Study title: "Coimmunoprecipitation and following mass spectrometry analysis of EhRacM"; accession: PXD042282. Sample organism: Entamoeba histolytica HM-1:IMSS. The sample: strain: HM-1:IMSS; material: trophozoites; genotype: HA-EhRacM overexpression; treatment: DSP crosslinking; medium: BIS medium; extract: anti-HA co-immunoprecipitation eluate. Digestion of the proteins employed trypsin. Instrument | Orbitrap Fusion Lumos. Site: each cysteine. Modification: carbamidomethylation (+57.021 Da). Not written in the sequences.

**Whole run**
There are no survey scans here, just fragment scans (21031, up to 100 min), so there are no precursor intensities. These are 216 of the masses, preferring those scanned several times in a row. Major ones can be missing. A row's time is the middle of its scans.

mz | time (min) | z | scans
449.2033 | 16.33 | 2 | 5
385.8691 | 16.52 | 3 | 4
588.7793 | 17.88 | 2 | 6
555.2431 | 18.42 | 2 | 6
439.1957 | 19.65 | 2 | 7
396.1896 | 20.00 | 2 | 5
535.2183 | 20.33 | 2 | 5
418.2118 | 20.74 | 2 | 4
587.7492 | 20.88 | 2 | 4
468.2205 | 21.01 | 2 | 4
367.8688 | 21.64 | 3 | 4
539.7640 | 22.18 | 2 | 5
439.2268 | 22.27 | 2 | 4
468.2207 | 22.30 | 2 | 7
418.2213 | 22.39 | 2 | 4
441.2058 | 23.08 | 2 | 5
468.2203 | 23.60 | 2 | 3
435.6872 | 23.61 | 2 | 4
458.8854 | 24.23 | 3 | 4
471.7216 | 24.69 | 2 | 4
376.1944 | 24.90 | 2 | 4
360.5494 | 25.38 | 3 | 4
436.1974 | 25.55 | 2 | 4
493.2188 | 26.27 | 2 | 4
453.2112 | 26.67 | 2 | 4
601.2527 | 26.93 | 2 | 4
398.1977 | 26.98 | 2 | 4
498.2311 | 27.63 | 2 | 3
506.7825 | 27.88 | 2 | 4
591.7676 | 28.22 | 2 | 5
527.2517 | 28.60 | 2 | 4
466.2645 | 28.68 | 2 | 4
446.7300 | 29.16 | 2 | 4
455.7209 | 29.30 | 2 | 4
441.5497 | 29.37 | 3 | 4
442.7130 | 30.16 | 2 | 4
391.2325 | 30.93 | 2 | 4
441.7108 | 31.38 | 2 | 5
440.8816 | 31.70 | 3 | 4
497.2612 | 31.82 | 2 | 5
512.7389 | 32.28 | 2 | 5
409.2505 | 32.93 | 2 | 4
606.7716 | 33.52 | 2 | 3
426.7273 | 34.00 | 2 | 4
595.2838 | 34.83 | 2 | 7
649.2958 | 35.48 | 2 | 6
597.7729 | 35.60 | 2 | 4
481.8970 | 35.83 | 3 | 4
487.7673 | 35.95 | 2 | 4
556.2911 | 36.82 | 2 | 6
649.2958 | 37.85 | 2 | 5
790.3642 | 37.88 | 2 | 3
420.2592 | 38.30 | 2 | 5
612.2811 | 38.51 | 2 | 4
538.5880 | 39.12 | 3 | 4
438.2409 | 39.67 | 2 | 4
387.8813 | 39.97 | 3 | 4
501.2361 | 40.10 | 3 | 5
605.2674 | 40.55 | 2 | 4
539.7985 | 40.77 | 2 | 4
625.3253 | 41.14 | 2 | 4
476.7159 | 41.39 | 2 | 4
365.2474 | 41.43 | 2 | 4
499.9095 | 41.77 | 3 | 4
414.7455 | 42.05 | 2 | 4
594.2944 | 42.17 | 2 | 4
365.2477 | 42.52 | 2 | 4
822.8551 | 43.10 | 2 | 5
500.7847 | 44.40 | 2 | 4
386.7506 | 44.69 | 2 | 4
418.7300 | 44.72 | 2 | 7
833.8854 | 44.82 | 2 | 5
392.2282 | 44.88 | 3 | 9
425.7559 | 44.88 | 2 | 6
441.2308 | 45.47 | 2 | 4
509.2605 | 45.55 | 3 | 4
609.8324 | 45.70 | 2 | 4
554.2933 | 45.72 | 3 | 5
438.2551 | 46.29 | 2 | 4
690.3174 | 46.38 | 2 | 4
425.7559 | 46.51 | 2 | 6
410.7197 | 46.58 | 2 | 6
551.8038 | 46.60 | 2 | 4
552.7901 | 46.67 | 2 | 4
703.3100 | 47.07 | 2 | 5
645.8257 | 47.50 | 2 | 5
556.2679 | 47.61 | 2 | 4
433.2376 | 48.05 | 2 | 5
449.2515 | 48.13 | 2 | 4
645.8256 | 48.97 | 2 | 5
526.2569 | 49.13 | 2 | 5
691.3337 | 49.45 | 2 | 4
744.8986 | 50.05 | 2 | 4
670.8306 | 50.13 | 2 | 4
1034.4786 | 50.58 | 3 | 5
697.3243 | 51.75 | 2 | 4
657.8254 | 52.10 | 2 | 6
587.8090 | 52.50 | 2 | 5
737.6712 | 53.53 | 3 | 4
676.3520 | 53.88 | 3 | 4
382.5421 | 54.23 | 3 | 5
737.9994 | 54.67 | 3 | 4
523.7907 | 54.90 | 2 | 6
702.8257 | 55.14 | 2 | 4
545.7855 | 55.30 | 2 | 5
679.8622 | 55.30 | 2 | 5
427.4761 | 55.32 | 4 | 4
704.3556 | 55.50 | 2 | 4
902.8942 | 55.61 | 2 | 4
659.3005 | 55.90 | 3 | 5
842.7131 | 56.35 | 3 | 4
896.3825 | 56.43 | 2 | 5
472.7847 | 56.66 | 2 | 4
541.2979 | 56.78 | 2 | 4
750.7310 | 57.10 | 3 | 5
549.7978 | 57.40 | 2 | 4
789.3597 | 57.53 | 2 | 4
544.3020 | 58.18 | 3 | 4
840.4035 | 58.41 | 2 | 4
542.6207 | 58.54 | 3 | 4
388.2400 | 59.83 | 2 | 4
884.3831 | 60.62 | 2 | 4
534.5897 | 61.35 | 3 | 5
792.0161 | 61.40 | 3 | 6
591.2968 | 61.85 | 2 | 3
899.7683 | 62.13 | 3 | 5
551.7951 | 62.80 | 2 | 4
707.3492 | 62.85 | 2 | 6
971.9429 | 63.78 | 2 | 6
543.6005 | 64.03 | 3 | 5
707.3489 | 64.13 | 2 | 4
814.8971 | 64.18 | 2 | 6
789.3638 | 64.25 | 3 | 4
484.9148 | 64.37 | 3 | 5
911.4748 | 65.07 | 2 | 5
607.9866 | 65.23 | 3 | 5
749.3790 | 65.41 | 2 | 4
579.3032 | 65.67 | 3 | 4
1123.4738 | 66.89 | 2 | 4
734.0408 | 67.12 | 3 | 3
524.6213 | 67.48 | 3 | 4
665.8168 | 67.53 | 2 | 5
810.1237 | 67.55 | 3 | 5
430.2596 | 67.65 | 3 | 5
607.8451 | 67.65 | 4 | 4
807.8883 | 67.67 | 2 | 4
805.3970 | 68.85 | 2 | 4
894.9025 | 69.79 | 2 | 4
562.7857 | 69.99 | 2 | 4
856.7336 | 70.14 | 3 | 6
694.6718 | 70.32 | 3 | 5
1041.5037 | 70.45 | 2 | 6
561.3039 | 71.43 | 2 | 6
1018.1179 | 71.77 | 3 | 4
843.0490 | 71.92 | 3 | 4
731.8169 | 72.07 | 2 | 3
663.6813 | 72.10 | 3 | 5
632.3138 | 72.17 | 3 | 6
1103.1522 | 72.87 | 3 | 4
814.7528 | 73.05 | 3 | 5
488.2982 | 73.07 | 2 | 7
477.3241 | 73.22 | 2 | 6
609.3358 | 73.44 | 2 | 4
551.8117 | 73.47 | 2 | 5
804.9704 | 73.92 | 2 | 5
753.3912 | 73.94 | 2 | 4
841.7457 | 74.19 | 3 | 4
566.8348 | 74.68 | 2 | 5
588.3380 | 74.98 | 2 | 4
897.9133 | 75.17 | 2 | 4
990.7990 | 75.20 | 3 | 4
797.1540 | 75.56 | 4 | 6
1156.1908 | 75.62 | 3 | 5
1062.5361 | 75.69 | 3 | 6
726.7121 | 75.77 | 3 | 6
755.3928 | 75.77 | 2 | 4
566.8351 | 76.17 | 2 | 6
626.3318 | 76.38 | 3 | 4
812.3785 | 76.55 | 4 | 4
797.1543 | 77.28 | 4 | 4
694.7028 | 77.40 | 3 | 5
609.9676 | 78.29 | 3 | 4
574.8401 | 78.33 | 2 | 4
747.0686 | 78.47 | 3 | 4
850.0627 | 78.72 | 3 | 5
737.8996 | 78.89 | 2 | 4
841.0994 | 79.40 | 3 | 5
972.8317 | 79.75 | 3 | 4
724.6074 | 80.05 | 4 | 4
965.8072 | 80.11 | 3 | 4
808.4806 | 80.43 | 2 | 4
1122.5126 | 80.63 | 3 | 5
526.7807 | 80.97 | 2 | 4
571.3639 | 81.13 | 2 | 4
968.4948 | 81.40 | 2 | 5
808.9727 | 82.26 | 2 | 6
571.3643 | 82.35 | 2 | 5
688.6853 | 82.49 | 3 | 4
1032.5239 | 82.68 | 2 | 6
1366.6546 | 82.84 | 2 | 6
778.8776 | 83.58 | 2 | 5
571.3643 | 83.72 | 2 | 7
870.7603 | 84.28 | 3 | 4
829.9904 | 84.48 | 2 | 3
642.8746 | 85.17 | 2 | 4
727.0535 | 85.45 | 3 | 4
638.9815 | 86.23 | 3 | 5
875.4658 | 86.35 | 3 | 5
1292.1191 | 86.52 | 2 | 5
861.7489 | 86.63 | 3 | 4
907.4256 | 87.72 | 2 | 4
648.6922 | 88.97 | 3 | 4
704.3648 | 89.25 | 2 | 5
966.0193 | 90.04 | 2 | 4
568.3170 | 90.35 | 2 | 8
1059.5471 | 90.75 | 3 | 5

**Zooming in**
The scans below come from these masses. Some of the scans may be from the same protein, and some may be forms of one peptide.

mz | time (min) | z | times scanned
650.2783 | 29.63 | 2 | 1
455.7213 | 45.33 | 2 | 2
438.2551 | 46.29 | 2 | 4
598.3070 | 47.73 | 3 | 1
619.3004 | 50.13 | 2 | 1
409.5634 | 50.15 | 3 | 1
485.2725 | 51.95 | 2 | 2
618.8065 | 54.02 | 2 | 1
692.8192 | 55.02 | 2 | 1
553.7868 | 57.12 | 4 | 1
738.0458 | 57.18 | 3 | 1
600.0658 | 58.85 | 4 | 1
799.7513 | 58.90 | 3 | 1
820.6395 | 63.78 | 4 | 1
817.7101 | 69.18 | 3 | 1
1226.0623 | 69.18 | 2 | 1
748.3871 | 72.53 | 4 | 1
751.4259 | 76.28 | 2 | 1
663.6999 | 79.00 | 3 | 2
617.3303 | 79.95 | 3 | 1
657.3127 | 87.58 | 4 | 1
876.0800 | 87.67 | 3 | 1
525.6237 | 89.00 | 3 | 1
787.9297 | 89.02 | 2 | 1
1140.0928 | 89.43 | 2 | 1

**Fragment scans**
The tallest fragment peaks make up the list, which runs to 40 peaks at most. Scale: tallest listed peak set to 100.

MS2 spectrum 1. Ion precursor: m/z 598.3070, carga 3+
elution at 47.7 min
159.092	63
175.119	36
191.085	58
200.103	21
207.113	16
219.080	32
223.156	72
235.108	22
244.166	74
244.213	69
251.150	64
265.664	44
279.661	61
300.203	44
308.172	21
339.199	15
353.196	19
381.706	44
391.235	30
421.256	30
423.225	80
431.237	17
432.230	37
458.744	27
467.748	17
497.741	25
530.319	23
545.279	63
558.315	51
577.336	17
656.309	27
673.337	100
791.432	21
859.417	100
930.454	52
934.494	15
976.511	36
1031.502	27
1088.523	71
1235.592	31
Top hit: HLIGHFGTAWQNQQR
Confidence in the match: very high, 99%
Lower-ranked matches: nothing close
Explained peaks:
* 159.092 = Imm-W
* 175.119 = y1
* 223.156 = a2
* 251.150 = b2
* 279.661 = b5 2+
* 308.172 = internal IGH
* 353.196 = b6 2+
* 381.706 = b7 2+
* 421.256 = b4
* 423.225 = b8-H2O 2+
* 431.237 = y3
* 432.230 = b8 2+
* 458.744 = b9-H2O 2+
* 467.748 = b9 2+
* 530.319 = a5
* 545.279 = y4
* 558.315 = b5
* 656.309 = y5-NH3
* 673.337 = y5
* 859.417 = y6
* 930.454 = y7
* 934.494 = b9
* 1031.502 = y8
* 1088.523 = y9
* 1235.592 = y10
Probable second peptide in the scan: M[Oxidation]AGQDVSVFPK, charge 2, m/z 597.80; its peaks: b2 219.080, y2 244.166, y3 391.235, y5 577.336, y7 791.432, y9 976.511

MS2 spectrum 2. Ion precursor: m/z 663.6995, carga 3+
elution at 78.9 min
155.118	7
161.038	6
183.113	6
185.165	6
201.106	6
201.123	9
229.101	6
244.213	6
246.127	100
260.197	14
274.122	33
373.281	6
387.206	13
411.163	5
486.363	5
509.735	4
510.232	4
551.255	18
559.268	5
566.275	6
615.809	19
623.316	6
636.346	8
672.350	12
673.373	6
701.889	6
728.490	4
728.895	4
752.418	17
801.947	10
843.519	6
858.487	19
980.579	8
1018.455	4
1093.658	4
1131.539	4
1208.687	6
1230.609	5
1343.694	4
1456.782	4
Top hit: CILVTGHDLHDLELLLK
Confidence in the match: very high, 99%
Lower-ranked matches: nothing close
Explained peaks:
* 183.113 = internal VT-H2O
* 201.123 = internal VT
* 246.127 = a2
* 260.197 = y2
* 274.122 = b2
* 373.281 = y3
* 387.206 = b3
* 411.163 = internal TGHD
* 486.363 = y4
* 673.373 = y11 2+
* 701.889 = y12 2+
* 728.490 = y6
* 752.418 = y13 2+
* 801.947 = y14 2+
* 843.519 = y7
* 858.487 = y15 2+
* 980.579 = y8
* 1093.658 = y9
* 1208.687 = y10

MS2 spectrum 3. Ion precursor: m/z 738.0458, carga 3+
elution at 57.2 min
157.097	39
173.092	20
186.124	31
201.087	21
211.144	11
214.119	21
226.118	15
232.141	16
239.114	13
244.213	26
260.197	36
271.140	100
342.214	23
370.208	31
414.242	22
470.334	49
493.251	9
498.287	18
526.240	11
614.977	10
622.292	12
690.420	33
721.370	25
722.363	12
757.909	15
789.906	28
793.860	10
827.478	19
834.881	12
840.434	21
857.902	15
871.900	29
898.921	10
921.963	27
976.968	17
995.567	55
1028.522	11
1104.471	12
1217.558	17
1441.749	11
Top hit: GVNVYTHGEM[Oxidation]LPAHGYPLLK
Confidence in the match: very high, 99%
Lower-ranked matches: nothing close
Explained peaks:
* 157.097 = b2
* 186.124 = internal VN-CO
* 211.144 = internal LP
* 214.119 = internal VN
* 239.114 = internal TH
* 260.197 = y2
* 271.140 = b3
* 342.214 = a4
* 370.208 = b4
* 414.242 = y7 2+
* 470.334 = y4
* 498.287 = y9 2+
* 526.240 = internal PAHGY
* 690.420 = y6
* 757.909 = y14-CH4SO 2+
* 789.906 = y14 2+
* 827.478 = y7
* 840.434 = y15 2+
* 871.900 = b16 2+
* 921.963 = y16 2+
* 976.968 = b18 2+
* 995.567 = y9
* 1028.522 = y18 2+
* 1104.471 = b10
* 1217.558 = b11
* 1441.749 = y13

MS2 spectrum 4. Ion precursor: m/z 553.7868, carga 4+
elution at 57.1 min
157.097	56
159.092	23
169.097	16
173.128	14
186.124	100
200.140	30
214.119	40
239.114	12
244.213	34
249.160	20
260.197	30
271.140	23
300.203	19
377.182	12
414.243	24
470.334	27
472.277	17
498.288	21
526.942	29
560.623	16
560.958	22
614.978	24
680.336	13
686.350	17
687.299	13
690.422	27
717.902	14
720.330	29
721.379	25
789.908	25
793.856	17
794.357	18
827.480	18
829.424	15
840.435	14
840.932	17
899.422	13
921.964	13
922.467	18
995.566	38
The same neutral mass as scan 3, in a different charge state and at about the same time. Recurring here: scan 3's y6, y7, y7 2+, y9, y9 2+, y14 2+, y15 2+ and y16 2+.
Top hit: GVNVYTHGEM[Oxidation]LPAHGYPLLK
Confidence in the match: very high, 99%
Lower-ranked matches: nothing close
Explained peaks:
* 157.097 = b2
* 169.097 = internal PA
* 186.124 = internal VN-CO
* 214.119 = internal VN
* 239.114 = internal TH
* 260.197 = y2
* 271.140 = b3
* 377.182 = internal NVY
* 414.243 = y7 2+
* 470.334 = y4
* 498.288 = y9 2+
* 526.942 = y14 3+
* 560.623 = y15 3+
* 560.958 = y15 3+ isotope
* 614.978 = y16 3+
* 690.422 = y6
* 721.379 = y13 2+
* 789.908 = y14 2+
* 827.480 = y7
* 840.435 = y15 2+
* 840.932 = y15 2+ isotope
* 921.964 = y16 2+
* 922.467 = y16 2+ isotope
* 995.566 = y9

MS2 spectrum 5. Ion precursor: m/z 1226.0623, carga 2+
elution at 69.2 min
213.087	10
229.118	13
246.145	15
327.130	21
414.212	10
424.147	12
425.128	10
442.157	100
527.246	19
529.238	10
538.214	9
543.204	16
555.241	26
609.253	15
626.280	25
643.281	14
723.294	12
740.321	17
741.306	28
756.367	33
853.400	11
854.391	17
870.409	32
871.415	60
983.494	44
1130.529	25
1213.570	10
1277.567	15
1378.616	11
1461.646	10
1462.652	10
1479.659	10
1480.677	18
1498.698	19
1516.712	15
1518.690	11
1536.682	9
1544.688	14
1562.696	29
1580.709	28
Top hit: YLHDNLNLM[Oxidation]M[Oxidation]TTTPDNDLANL
Confidence in the match: very high, 99%
Lower-ranked matches: nothing close
Explained peaks:
* 213.087 = internal PD
* 229.118 = y2-NH3
* 246.145 = y2
* 327.130 = internal PDN
* 414.212 = b3
* 442.157 = internal PDND
* 529.238 = b4
* 555.241 = internal PDNDL
* 626.280 = internal PDNDLA
* 643.281 = b5
* 756.367 = b6
* 854.391 = y8-NH3
* 870.409 = b7
* 871.415 = y8
* 983.494 = b8
* 1130.529 = b9
* 1213.570 = b10-CH4SO
* 1277.567 = b10
* 1378.616 = b11
* 1461.646 = b12-H2O
* 1462.652 = b12-H2O isotope
* 1479.659 = b12
* 1516.712 = b13-CH4SO
* 1562.696 = b13-H2O
* 1580.709 = b13

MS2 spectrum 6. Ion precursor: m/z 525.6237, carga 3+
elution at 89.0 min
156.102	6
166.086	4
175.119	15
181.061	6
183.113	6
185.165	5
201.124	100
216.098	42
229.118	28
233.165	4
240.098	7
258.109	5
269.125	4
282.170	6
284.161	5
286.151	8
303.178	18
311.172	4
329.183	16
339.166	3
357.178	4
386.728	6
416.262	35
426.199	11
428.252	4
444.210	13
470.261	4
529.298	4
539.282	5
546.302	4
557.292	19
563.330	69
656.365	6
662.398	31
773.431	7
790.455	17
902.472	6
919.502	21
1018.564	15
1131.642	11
Top hit: DISQIVEQVFIQR
Confidence in the match: very high, 98%
Lower-ranked matches: nothing close
Explained peaks:
* 175.119 = y1
* 201.124 = a2
* 216.098 = internal SQ
* 229.118 = b2
* 240.098 = internal EQ-H2O
* 258.109 = internal EQ
* 282.170 = y4 2+
* 286.151 = y2-NH3
* 303.178 = y2
* 311.172 = internal ISQ-H2O
* 329.183 = internal ISQ
* 339.166 = internal VEQ-H2O
* 357.178 = internal VEQ
* 416.262 = y3
* 426.199 = b4-H2O
* 428.252 = internal SQIV
* 444.210 = b4
* 470.261 = internal QIVE
* 529.298 = a5
* 539.282 = b5-H2O
* 546.302 = y4-NH3
* 557.292 = b5
* 563.330 = y4
* 656.365 = b6
* 662.398 = y5
* 773.431 = y6-NH3
* 790.455 = y6
* 902.472 = y7-NH3
* 919.502 = y7
* 1018.564 = y8
* 1131.642 = y9

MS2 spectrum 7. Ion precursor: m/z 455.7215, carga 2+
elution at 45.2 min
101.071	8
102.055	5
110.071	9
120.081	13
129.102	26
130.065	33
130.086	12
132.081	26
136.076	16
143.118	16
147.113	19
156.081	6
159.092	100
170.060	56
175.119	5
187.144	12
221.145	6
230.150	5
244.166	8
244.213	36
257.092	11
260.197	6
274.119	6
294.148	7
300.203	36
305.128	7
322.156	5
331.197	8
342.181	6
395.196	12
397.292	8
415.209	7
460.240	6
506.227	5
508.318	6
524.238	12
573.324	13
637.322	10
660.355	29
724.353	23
Top hit: WSLETM[Oxidation]K
Confidence in the match: very high, 99%
Lower-ranked matches: nothing close
Explained peaks:
* 102.055 = Imm-E
* 129.102 = y1-H2O
* 130.086 = y1-NH3
* 147.113 = y1
* 159.092 = Imm-W
* 230.150 = y2-CH4SO
* 274.119 = b2
* 294.148 = y2
* 331.197 = y3-CH4SO
* 395.196 = y3
* 460.240 = y4-CH4SO
* 506.227 = y4-H2O
* 524.238 = y4
* 573.324 = y5-CH4SO
* 637.322 = y5
* 660.355 = y6-CH4SO
* 724.353 = y6

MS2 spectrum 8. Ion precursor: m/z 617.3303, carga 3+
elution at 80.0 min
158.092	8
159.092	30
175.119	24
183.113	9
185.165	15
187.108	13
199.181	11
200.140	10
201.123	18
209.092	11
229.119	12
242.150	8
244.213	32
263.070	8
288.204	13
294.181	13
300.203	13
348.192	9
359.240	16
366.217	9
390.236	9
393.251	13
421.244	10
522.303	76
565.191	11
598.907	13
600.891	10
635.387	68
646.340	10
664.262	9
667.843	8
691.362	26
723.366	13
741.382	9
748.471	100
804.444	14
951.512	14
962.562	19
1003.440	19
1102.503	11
Top hit: EPIVSNTM[Oxidation]DVLIYALR
Confidence in the match: very high, 99%
Lower-ranked matches: nothing close
Explained peaks:
* 158.092 = y1-NH3
* 175.119 = y1
* 187.108 = internal VS
* 209.092 = b2-H2O
* 263.070 = internal M[Oxidation]D
* 288.204 = y2
* 348.192 = internal IYA
* 359.240 = y3
* 390.236 = internal LIY
* 421.244 = b4-H2O
* 522.303 = y4
* 635.387 = y5
* 723.366 = b7-H2O
* 741.382 = b7
* 748.471 = y6
* 962.562 = y8
* 1003.440 = b9
* 1102.503 = b10

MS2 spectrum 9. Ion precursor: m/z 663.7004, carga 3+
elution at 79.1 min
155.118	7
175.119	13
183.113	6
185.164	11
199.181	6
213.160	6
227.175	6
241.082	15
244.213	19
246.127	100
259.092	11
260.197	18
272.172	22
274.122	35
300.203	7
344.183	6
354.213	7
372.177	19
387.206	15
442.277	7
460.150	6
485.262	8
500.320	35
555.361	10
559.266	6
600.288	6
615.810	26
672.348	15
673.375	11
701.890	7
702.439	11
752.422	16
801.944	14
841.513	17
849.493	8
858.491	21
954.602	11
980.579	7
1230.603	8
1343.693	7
Same precursor as scan 2 and at about the same time. Shared peaks include scan 2's b3, y2, y8, y11 2+, y12 2+, y13 2+, y14 2+ and y15 2+.
Top hit: CILVTGHDLHDLELLLK
Confidence in the match: high, 90%
Lower-ranked matches: nothing close
Explained peaks:
* 185.164 = internal LV-CO
* 199.181 = internal IL-CO
* 213.160 = internal LV
* 227.175 = internal IL
* 246.127 = a2
* 260.197 = y2
* 274.122 = b2
* 387.206 = b3
* 673.375 = y11 2+
* 701.890 = y12 2+
* 752.422 = y13 2+
* 801.944 = y14 2+
* 849.493 = y15-H2O 2+
* 858.491 = y15 2+
* 980.579 = y8

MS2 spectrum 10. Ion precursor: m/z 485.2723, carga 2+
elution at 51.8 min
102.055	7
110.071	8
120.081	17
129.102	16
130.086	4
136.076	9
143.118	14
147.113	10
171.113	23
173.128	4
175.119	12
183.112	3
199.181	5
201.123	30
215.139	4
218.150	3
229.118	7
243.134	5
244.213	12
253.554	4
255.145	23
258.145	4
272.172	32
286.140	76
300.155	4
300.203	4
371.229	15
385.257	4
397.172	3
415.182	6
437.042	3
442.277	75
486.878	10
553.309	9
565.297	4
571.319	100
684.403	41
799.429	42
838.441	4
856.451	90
Top hit: LGDIEGIPR
Confidence in the match: very high, 99%
Lower-ranked matches: nothing close
Explained peaks:
* 102.055 = Imm-E
* 143.118 = a2
* 171.113 = b2
* 175.119 = y1
* 201.123 = internal DI-CO
* 215.139 = internal IE-CO
* 229.118 = internal DI
* 243.134 = internal IE
* 255.145 = y2-NH3
* 258.145 = a3
* 272.172 = y2
* 286.140 = b3
* 300.155 = internal IEG
* 385.257 = y3
* 415.182 = internal GDIE
* 442.277 = y4
* 553.309 = y5-H2O
* 571.319 = y5
* 684.403 = y6
* 799.429 = y7
* 838.441 = y8-H2O
* 856.451 = y8

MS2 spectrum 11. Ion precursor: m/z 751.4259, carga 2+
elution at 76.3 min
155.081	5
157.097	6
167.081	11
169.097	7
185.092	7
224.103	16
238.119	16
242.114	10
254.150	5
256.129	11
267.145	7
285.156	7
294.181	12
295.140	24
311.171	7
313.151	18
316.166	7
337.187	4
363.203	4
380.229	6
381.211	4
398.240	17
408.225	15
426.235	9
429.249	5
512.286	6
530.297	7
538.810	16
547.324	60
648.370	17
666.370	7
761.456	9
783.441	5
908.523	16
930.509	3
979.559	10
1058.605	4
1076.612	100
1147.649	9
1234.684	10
Top hit: IGPSAPAFLTPGVFK
Confidence in the match: very high, 99%
Lower-ranked matches: nothing close
Explained peaks:
* 155.081 = internal GP
* 157.097 = internal GV
* 167.081 = internal PS-H2O
* 169.097 = internal AP
* 185.092 = internal PS
* 224.103 = internal GPS-H2O
* 238.119 = internal PSA-H2O
* 242.114 = internal GPS
* 254.150 = internal PGV
* 256.129 = internal PSA
* 294.181 = y2
* 313.151 = internal GPSA
* 316.166 = internal PAF
* 337.187 = b4-H2O
* 398.240 = a5
* 408.225 = b5-H2O
* 426.235 = b5
* 429.249 = internal PAFL
* 530.297 = y5-NH3
* 538.810 = y10 2+
* 547.324 = y5
* 648.370 = y6
* 666.370 = y13 2+
* 761.456 = y7
* 908.523 = y8
* 979.559 = y9
* 1058.605 = y10-H2O
* 1076.612 = y10
* 1147.649 = y11
* 1234.684 = y12

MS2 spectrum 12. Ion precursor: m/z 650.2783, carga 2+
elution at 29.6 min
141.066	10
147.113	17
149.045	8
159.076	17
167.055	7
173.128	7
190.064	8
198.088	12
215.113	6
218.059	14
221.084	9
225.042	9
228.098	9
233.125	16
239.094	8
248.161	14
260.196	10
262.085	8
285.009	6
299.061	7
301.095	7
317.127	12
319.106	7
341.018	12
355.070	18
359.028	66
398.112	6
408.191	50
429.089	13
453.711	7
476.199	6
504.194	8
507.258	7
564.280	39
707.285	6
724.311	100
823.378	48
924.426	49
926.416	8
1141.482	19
Top hit: GTGCTVCGVCTK
Confidence in the match: very high, 99%
Lower-ranked matches: nothing close
Explained peaks:
* 141.066 = b2-H2O
* 147.113 = y1
* 159.076 = b2
* 190.064 = internal GC-CO
* 198.088 = b3-H2O
* 218.059 = internal GC
* 248.161 = y2
* 262.085 = internal CT
* 301.095 = internal TGC-H2O
* 317.127 = internal VCG
* 319.106 = internal TGC
* 408.191 = y3
* 453.711 = y8-H2O 2+
* 507.258 = y4
* 564.280 = y5
* 707.285 = y6-NH3
* 724.311 = y6
* 823.378 = y7
* 924.426 = y8
* 1141.482 = y10

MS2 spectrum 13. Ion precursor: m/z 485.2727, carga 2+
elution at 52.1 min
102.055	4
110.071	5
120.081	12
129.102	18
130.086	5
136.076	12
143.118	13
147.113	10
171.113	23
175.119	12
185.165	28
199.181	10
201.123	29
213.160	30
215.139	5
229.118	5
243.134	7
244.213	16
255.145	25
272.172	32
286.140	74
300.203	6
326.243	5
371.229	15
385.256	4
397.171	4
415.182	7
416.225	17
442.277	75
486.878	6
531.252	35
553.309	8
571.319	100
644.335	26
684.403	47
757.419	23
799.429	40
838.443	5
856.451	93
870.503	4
Same precursor as scan 10 and at about the same time. Recurring here: that scan's y1, y2, y3, y4, y5, y6, y7 and y8.
Top hit: LGDIEGIPR
Confidence in the match: very high, 99%
Lower-ranked matches: nothing close
Explained peaks:
* 102.055 = Imm-E
* 143.118 = a2
* 171.113 = b2
* 175.119 = y1
* 201.123 = internal DI-CO
* 215.139 = internal IE-CO
* 229.118 = internal DI
* 243.134 = internal IE
* 255.145 = y2-NH3
* 272.172 = y2
* 286.140 = b3
* 385.256 = y3
* 415.182 = internal GDIE
* 442.277 = y4
* 553.309 = y5-H2O
* 571.319 = y5
* 684.403 = y6
* 799.429 = y7
* 838.443 = y8-H2O
* 856.451 = y8

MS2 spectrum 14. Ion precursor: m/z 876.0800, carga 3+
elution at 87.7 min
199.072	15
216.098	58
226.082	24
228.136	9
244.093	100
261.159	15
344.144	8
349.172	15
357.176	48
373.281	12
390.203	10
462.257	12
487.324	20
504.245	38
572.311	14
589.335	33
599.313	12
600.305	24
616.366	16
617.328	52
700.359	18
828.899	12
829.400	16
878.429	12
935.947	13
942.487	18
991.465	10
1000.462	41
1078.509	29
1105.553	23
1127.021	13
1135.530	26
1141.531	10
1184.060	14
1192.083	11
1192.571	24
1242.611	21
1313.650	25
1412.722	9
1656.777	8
Top hit: NELNGVEDVEDVAHYIETHLSDK
Confidence in the match: very high, 99%
Lower-ranked matches: nothing close
Explained peaks:
* 216.098 = a2
* 226.082 = b2-H2O
* 228.136 = internal LN
* 244.093 = b2
* 344.144 = internal VED
* 349.172 = y3
* 357.176 = b3
* 462.257 = y4
* 599.313 = y5
* 700.359 = y6
* 828.899 = y14 2+
* 829.400 = y7
* 878.429 = y15 2+
* 935.947 = y16 2+
* 942.487 = y8
* 991.465 = y17-H2O 2+
* 1000.462 = y17 2+
* 1078.509 = y19 2+
* 1105.553 = y9
* 1127.021 = y20-NH3 2+
* 1135.530 = y20 2+
* 1192.083 = y21 2+
* 1242.611 = y10
* 1313.650 = y11
* 1412.722 = y12
* 1656.777 = y14

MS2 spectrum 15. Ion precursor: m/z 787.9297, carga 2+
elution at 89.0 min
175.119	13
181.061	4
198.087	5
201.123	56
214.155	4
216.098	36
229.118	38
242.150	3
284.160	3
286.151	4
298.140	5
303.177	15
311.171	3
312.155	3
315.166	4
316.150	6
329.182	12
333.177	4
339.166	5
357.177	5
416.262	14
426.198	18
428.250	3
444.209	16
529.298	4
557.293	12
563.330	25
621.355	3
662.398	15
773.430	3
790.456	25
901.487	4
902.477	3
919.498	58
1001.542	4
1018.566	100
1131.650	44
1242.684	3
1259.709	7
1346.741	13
The same neutral mass as scan 6, in a different charge state and at about the same time. The peaks in common include scan 6's y2, y3, y4, y5, y6, y7, y8 and y9.
Top hit: DISQIVEQVFIQR
Confidence in the match: very high, 99%
Lower-ranked matches: nothing close
Explained peaks:
* 175.119 = y1
* 198.087 = internal SQ-H2O
* 201.123 = a2
* 214.155 = internal QI-CO
* 216.098 = internal SQ
* 229.118 = b2
* 242.150 = internal QI
* 286.151 = y2-NH3
* 298.140 = b3-H2O
* 303.177 = y2
* 311.171 = internal ISQ-H2O
* 316.150 = b3
* 329.182 = internal ISQ
* 339.166 = internal VEQ-H2O
* 357.177 = internal VEQ
* 416.262 = y3
* 426.198 = b4-H2O
* 428.250 = internal SQIV
* 444.209 = b4
* 529.298 = a5
* 557.293 = b5
* 563.330 = y4
* 621.355 = y10-H2O 2+
* 662.398 = y5
* 773.430 = y6-NH3
* 790.456 = y6
* 901.487 = y7-H2O
* 902.477 = y7-NH3
* 919.498 = y7
* 1001.542 = y8-NH3
* 1018.566 = y8
* 1131.650 = y9
* 1242.684 = y10-NH3
* 1259.709 = y10
* 1346.741 = y11

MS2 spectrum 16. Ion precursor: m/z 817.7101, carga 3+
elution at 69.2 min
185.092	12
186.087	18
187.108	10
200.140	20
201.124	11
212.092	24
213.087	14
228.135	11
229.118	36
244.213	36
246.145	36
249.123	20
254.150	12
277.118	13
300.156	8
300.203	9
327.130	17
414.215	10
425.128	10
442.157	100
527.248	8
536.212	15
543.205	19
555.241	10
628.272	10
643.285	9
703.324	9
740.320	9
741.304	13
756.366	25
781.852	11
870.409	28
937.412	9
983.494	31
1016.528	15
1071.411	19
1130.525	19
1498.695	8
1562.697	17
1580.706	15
The same neutral mass as scan 5, in a different charge state and at about the same time. Recurring here: that scan's b3, b5, b6, b7, b8, b9, b13 and y2.
Top hit: YLHDNLNLM[Oxidation]M[Oxidation]TTTPDNDLANL
Confidence in the match: high, 90%
Lower-ranked matches: nothing close
Explained peaks:
* 228.135 = y2-H2O
* 229.118 = y2-NH3
* 246.145 = y2
* 300.156 = y3-NH3
* 327.130 = internal PDN
* 414.215 = b3
* 442.157 = internal PDND
* 555.241 = internal PDNDL
* 643.285 = b5
* 756.366 = b6
* 781.852 = b13-H2O 2+
* 870.409 = b7
* 983.494 = b8
* 1130.525 = b9
* 1562.697 = b13-H2O
* 1580.706 = b13

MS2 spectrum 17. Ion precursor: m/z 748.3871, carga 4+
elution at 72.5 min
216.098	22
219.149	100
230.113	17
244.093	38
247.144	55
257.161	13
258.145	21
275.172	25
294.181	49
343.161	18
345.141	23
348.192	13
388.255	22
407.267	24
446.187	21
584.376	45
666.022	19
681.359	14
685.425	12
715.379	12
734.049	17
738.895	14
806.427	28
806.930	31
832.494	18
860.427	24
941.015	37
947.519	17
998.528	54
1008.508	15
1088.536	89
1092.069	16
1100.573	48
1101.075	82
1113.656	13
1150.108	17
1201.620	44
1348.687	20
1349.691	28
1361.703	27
Top hit: VFTTNEVGFN[Deamidated]GLVHIGNDKDFTPVIQK
Confidence in the match: very high, 98%
Lower-ranked matches: nothing close
Explained peaks:
* 216.098 = internal TN
* 219.149 = a2
* 244.093 = internal NE
* 247.144 = b2
* 257.161 = y2-H2O
* 258.145 = y2-NH3
* 275.172 = y2
* 343.161 = internal NEV
* 345.141 = internal TNE
* 348.192 = b3
* 388.255 = y3
* 446.187 = internal TTNE
* 584.376 = y5
* 666.022 = y18 3+
* 681.359 = y12 2+
* 685.425 = y6
* 734.049 = y20 3+
* 806.427 = y14 2+
* 806.930 = y14 2+ isotope
* 832.494 = y7
* 941.015 = y17 2+
* 947.519 = y8
* 998.528 = y18 2+
* 1092.069 = y20-NH3 2+
* 1100.573 = y20 2+
* 1101.075 = y20 2+ isotope
* 1150.108 = y21 2+
* 1349.691 = b25-H2O 2+
* 1361.703 = y12

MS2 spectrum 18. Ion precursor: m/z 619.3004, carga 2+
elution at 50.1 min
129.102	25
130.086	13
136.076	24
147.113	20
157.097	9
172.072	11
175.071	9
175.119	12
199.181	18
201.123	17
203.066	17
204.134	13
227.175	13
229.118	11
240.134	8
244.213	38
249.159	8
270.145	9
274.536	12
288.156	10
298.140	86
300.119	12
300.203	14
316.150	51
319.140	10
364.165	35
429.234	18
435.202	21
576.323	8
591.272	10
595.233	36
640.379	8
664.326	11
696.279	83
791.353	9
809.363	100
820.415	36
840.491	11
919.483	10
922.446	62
Top hit: DSIILTCACGK
Confidence in the match: very high, 99%
Lower-ranked matches: nothing close
Explained peaks:
* 129.102 = y1-H2O
* 130.086 = y1-NH3
* 147.113 = y1
* 175.071 = a2
* 199.181 = internal II-CO
* 201.123 = internal SI
* 203.066 = b2
* 204.134 = y2
* 227.175 = internal II
* 288.156 = a3
* 298.140 = b3-H2O
* 316.150 = b3
* 364.165 = y3
* 429.234 = b4
* 435.202 = y4
* 595.233 = y5
* 696.279 = y6
* 791.353 = y7-H2O
* 809.363 = y7
* 922.446 = y8
Probable second peptide in the scan: GNFVGVVSDSTR, charge 2, m/z 619.31; its peaks: b2 172.072, y1 175.119, b3 319.140, y6 664.326, y8 820.415, y9 919.483

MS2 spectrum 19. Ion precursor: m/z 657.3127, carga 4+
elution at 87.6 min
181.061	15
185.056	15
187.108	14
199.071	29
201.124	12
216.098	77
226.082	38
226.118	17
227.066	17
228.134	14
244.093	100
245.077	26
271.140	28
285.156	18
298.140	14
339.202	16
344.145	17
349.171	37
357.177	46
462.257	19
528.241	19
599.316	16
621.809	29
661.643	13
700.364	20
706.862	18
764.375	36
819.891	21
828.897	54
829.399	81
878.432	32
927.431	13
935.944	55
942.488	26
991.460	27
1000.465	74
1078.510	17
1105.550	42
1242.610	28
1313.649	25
The same neutral mass as scan 14, in a different charge state and at about the same time. Recurring here: scan 14's y9, y10, y11, y14 2+, y15 2+, y16 2+, y17 2+ and y19 2+.
Top hit: NELNGVEDVEDVAHYIETHLSDK
Confidence in the match: very high, 99%
Lower-ranked matches: nothing close
Explained peaks:
* 201.124 = internal LS
* 216.098 = a2
* 226.082 = b2-H2O
* 227.066 = b2-NH3
* 228.134 = internal LN
* 244.093 = b2
* 245.077 = internal ED
* 271.140 = internal NGV
* 285.156 = internal LNG
* 344.145 = internal VED
* 349.171 = y3
* 357.177 = b3
* 462.257 = y4
* 528.241 = b5
* 599.316 = y5
* 621.809 = y10 2+
* 700.364 = y6
* 706.862 = y12 2+
* 764.375 = y13 2+
* 819.891 = y14-H2O 2+
* 828.897 = y14 2+
* 829.399 = y7
* 878.432 = y15 2+
* 927.431 = y16-NH3 2+
* 935.944 = y16 2+
* 942.488 = y8
* 991.460 = y17-H2O 2+
* 1000.465 = y17 2+
* 1078.510 = y19 2+
* 1105.550 = y9
* 1242.610 = y10
* 1313.649 = y11

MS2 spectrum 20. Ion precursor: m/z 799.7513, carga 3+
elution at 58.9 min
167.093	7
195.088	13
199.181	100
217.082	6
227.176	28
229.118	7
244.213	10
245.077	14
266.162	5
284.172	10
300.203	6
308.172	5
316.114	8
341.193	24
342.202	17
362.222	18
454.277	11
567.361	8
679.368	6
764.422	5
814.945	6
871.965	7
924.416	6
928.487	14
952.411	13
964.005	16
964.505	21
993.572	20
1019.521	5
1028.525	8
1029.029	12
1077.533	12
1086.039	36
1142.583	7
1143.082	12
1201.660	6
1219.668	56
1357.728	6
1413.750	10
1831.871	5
Top hit: LLDEANNTLGHPEPTEVLIGHK
Confidence in the match: very high, 99%
Lower-ranked matches: nothing close
Explained peaks:
* 167.093 = internal GH-CO
* 195.088 = internal GH
* 199.181 = a2
* 217.082 = internal DE-CO
* 227.176 = b2
* 229.118 = internal LD
* 245.077 = internal DE
* 266.162 = y2-H2O
* 284.172 = y2
* 308.172 = internal LGH
* 316.114 = internal DEA
* 341.193 = y3
* 342.202 = b3
* 454.277 = y4
* 567.361 = y5
* 928.487 = y17 2+
* 964.005 = y18 2+
* 964.505 = y18 2+ isotope
* 993.572 = y9
* 1019.521 = y19-H2O 2+
* 1028.525 = y19 2+
* 1029.029 = b19 2+
* 1077.533 = y20-NH3 2+
* 1086.039 = y20 2+
* 1142.583 = y21 2+
* 1143.082 = y21 2+ isotope
* 1201.660 = y11-H2O
* 1219.668 = y11
* 1413.750 = y13

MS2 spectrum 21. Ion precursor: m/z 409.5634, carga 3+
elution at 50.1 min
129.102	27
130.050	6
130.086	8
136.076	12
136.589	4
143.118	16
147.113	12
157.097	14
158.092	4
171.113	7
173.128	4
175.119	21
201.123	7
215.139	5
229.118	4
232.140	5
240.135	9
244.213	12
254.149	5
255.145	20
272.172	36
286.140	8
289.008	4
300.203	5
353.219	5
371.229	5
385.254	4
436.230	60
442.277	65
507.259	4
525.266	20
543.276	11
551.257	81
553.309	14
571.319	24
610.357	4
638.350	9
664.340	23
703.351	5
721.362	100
Compared with scan 13, this peptide measures about 257.14 Da heavier. Shared peaks include scan 13's y1, y2, y3, y4 and y5. Shifted by that mass: that scan's b3 to 543.276 (b5 here).
Top hit: EKLGDIEGIPR
Confidence in the match: very high, 99%
Lower-ranked matches: nothing close
Explained peaks:
* 136.589 = y2 2+
* 158.092 = y1-NH3
* 175.119 = y1
* 240.135 = b2-H2O
* 255.145 = y2-NH3
* 272.172 = y2
* 286.140 = internal LGD
* 353.219 = b3-H2O
* 371.229 = b3
* 385.254 = y3
* 442.277 = y4
* 525.266 = b5-H2O
* 543.276 = b5
* 553.309 = y5-H2O
* 571.319 = y5
* 638.350 = b6-H2O

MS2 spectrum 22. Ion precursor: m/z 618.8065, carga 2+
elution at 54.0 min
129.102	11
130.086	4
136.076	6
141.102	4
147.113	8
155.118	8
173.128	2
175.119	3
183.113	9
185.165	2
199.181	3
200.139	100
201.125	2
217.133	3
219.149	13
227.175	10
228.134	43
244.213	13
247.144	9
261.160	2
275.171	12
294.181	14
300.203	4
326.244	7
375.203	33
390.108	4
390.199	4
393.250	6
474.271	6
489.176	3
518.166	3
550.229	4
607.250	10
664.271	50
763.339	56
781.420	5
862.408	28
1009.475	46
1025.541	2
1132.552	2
Top hit: NIFVVGGCDGAK
Confidence in the match: very high, 99%
Lower-ranked matches: nothing close
Explained peaks:
* 129.102 = y1-H2O
* 130.086 = y1-NH3
* 147.113 = y1
* 200.139 = a2
* 201.125 = y2-NH3
* 219.149 = internal FV-CO
* 228.134 = b2
* 247.144 = internal FV
* 261.160 = internal IF
* 275.171 = y3
* 375.203 = b3
* 390.108 = internal GGCD
* 390.199 = y4
* 474.271 = b4
* 550.229 = y5
* 607.250 = y6
* 664.271 = y7
* 763.339 = y8
* 862.408 = y9
* 1009.475 = y10

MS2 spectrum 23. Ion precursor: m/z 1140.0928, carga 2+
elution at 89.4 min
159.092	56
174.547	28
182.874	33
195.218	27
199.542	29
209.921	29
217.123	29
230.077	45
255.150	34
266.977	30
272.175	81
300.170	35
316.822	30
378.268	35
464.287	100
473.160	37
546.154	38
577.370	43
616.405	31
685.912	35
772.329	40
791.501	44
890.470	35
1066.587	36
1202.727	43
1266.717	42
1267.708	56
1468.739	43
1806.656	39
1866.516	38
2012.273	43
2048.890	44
Top hit: WIDNQDIQSLM[Oxidation]QTIIFGLK
Confidence in the match: high, 90%
Lower-ranked matches: nothing close
Explained peaks:
* 159.092 = Imm-W
* 272.175 = a2
* 300.170 = b2
* 464.287 = y4
* 473.160 = internal DNQD
* 577.370 = y5
* 772.329 = b6
* 791.501 = y7
* 1066.587 = y9
* 1266.717 = y11

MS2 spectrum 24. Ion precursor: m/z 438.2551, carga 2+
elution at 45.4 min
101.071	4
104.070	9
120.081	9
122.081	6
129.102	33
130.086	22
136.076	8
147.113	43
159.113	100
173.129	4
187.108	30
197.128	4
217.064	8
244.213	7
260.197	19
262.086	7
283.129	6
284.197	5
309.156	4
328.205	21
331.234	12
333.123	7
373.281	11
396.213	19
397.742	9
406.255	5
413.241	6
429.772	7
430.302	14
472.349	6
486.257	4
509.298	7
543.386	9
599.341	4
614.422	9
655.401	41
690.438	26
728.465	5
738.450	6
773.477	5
Top hit: M[Oxidation]NALVALK
Confidence in the match: very high, 99%
Lower-ranked matches: nothing close
Explained peaks:
* 129.102 = y1-H2O
* 130.086 = y1-NH3
* 147.113 = y1
* 260.197 = y2
* 262.086 = b2
* 284.197 = internal ALV
* 331.234 = y3
* 333.123 = b3
* 406.255 = p-CH4SO 2+
* 430.302 = y4
* 543.386 = y5
* 614.422 = y6
* 728.465 = y7

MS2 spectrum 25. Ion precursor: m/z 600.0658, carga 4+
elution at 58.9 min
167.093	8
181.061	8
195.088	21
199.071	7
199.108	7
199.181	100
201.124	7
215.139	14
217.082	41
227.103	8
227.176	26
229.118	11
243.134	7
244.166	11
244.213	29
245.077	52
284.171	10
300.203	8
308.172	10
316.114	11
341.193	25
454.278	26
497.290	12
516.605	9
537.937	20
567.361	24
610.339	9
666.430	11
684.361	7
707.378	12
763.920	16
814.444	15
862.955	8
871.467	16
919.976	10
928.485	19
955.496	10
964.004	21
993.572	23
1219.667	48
Same neutral mass as scan 20, at another charge and at about the same time. Recurring here: that scan's y2, y3, y4, y5, y9, y11, y17 2+ and y18 2+.
Top hit: LLDEANNTLGHPEPTEVLIGHK
Confidence in the match: very high, 99%
Lower-ranked matches: nothing close
Explained peaks:
* 167.093 = internal GH-CO
* 195.088 = internal GH
* 199.108 = internal PT
* 199.181 = a2
* 201.124 = internal LD-CO
* 215.139 = internal TL
* 217.082 = internal DE-CO
* 227.103 = internal PE
* 227.176 = b2
* 229.118 = internal LD
* 245.077 = internal DE
* 284.171 = y2
* 308.172 = internal LGH
* 316.114 = internal DEA
* 341.193 = y3
* 454.278 = y4
* 497.290 = y9 2+
* 567.361 = y5
* 610.339 = y11 2+
* 666.430 = y6
* 707.378 = y13 2+
* 763.920 = y14 2+
* 814.444 = y15 2+
* 862.955 = y16-NH3 2+
* 871.467 = y16 2+
* 919.976 = y17-NH3 2+
* 928.485 = y17 2+
* 955.496 = y18-NH3 2+
* 964.004 = y18 2+
* 993.572 = y9
* 1219.667 = y11

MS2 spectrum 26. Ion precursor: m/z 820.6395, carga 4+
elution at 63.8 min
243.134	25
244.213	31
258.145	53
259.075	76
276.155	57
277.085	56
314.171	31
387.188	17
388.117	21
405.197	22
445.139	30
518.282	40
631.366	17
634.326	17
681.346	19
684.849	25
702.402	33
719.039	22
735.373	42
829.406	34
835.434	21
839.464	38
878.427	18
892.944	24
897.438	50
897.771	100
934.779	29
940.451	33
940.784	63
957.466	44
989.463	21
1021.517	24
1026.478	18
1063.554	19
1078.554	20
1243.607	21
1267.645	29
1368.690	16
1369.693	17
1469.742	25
Top hit: ALEM[Oxidation]EGFTDDLKEDTVTTGFSHHAILEEK
Confidence in the match: very high, 99%
Lower-ranked matches: nothing close
Explained peaks:
* 243.134 = internal LE
* 258.145 = y2-H2O
* 259.075 = internal EM[Oxidation]-H2O
* 276.155 = y2
* 277.085 = internal EM[Oxidation]
* 314.171 = b3
* 387.188 = y3-H2O
* 405.197 = y3
* 518.282 = y4
* 631.366 = y5
* 634.326 = y11 2+
* 681.346 = y18 3+
* 684.849 = y12 2+
* 702.402 = y6
* 719.039 = y19 3+
* 735.373 = y13 2+
* 829.406 = y22 3+
* 835.434 = y15 2+
* 839.464 = y7
* 878.427 = y23 3+
* 892.944 = y16 2+
* 897.438 = y24 3+
* 897.771 = y24 3+ isotope
* 940.451 = y25 3+
* 940.784 = y25 3+ isotope
* 957.466 = y17 2+
* 989.463 = y26 3+
* 1021.517 = y18 2+
* 1063.554 = y9
* 1243.607 = y22 2+
* 1267.645 = y11
* 1368.690 = y12
* 1369.693 = y12 isotope
* 1469.742 = y13

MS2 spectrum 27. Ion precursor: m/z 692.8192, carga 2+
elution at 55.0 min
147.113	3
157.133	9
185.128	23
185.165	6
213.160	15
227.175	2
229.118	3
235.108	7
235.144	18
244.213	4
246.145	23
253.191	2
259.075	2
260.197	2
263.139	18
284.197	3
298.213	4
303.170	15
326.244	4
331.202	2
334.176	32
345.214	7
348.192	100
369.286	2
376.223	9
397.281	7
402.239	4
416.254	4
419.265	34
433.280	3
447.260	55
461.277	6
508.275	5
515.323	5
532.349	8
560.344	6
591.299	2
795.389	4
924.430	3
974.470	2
Top hit: ALEM[Oxidation]EGFTDDLK
Confidence in the match: high, 90%
Lower-ranked matches: nothing close
Explained peaks:
* 147.113 = y1
* 157.133 = a2
* 185.128 = b2
* 260.197 = y2
* 591.299 = y5
* 795.389 = y7
* 924.430 = y8

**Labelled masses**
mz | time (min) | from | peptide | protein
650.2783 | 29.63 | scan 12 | GTGCTVCGVCTK | Hydroxylamine reductase, putative (A0A8U0WP49)
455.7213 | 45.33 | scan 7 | WSLETM[Oxidation]K | Hydroxylamine reductase, putative (A0A8U0WP49)
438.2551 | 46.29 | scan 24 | M[Oxidation]NALVALK | Hydroxylamine reductase, putative (A0A8U0WP49)
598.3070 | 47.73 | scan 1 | HLIGHFGTAWQNQQR | Hydroxylamine reductase, putative (A0A8U0WP49)
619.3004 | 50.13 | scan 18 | DSIILTCACGK | Hydroxylamine reductase, putative (A0A8U0WP49)
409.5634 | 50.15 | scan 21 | EKLGDIEGIPR | Hydroxylamine reductase, putative (A0A8U0WP49)
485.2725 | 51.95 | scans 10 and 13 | LGDIEGIPR | Hydroxylamine reductase, putative (A0A8U0WP49)
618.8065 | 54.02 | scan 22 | NIFVVGGCDGAK | Hydroxylamine reductase, putative (A0A8U0WP49)
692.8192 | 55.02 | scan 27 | ALEM[Oxidation]EGFTDDLK | Hydroxylamine reductase, putative (A0A8U0WP49)
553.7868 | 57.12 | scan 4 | GVNVYTHGEM[Oxidation]LPAHGYPLLK | Hydroxylamine reductase, putative (A0A8U0WP49)
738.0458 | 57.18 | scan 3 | GVNVYTHGEM[Oxidation]LPAHGYPLLK | Hydroxylamine reductase, putative (A0A8U0WP49)
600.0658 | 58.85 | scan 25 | LLDEANNTLGHPEPTEVLIGHK | Hydroxylamine reductase, putative (A0A8U0WP49)
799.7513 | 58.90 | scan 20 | LLDEANNTLGHPEPTEVLIGHK | Hydroxylamine reductase, putative (A0A8U0WP49)
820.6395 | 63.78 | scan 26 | ALEM[Oxidation]EGFTDDLKEDTVTTGFSHHAILEEK | Hydroxylamine reductase, putative (A0A8U0WP49)
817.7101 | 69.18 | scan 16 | YLHDNLNLM[Oxidation]M[Oxidation]TTTPDNDLANL | Hydroxylamine reductase, putative (A0A8U0WP49)
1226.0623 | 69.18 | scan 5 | YLHDNLNLM[Oxidation]M[Oxidation]TTTPDNDLANL | Hydroxylamine reductase, putative (A0A8U0WP49)
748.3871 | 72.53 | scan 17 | VFTTNEVGFN[Deamidated]GLVHIGNDKDFTPVIQK | Hydroxylamine reductase, putative (A0A8U0WP49)
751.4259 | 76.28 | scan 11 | IGPSAPAFLTPGVFK | Hydroxylamine reductase, putative (A0A8U0WP49)
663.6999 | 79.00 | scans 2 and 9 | CILVTGHDLHDLELLLK | Hydroxylamine reductase, putative (A0A8U0WP49)
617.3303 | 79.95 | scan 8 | EPIVSNTM[Oxidation]DVLIYALR | Hydroxylamine reductase, putative (A0A8U0WP49)
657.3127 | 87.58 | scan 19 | NELNGVEDVEDVAHYIETHLSDK | Hydroxylamine reductase, putative (A0A8U0WP49)
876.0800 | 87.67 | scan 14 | NELNGVEDVEDVAHYIETHLSDK | Hydroxylamine reductase, putative (A0A8U0WP49)
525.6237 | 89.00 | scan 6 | DISQIVEQVFIQR | Hydroxylamine reductase, putative (A0A8U0WP49)
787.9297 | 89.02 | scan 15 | DISQIVEQVFIQR | Hydroxylamine reductase, putative (A0A8U0WP49)
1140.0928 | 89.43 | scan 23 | WIDNQDIQSLM[Oxidation]QTIIFGLK | Hydroxylamine reductase, putative (A0A8U0WP49)

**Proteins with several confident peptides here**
- Scans 1, 2, 3, 4, 5, 6, 7, 8, 9, 10, 11, 12, 13, 14, 15, 16, 17, 18, 19, 20, 21, 22, 23, 24, 25, 26 and 27: 20 peptides of Hydroxylamine reductase, putative (EHI_004600, A0A8U0WP49). These scans cover residues 15-50, 83-95, 105-127, 132-150, 201-229, 233-249, 255-274, 278-292, 319-374, 390-401, 417-427, 433-443 and 504-539 of its 539 residues.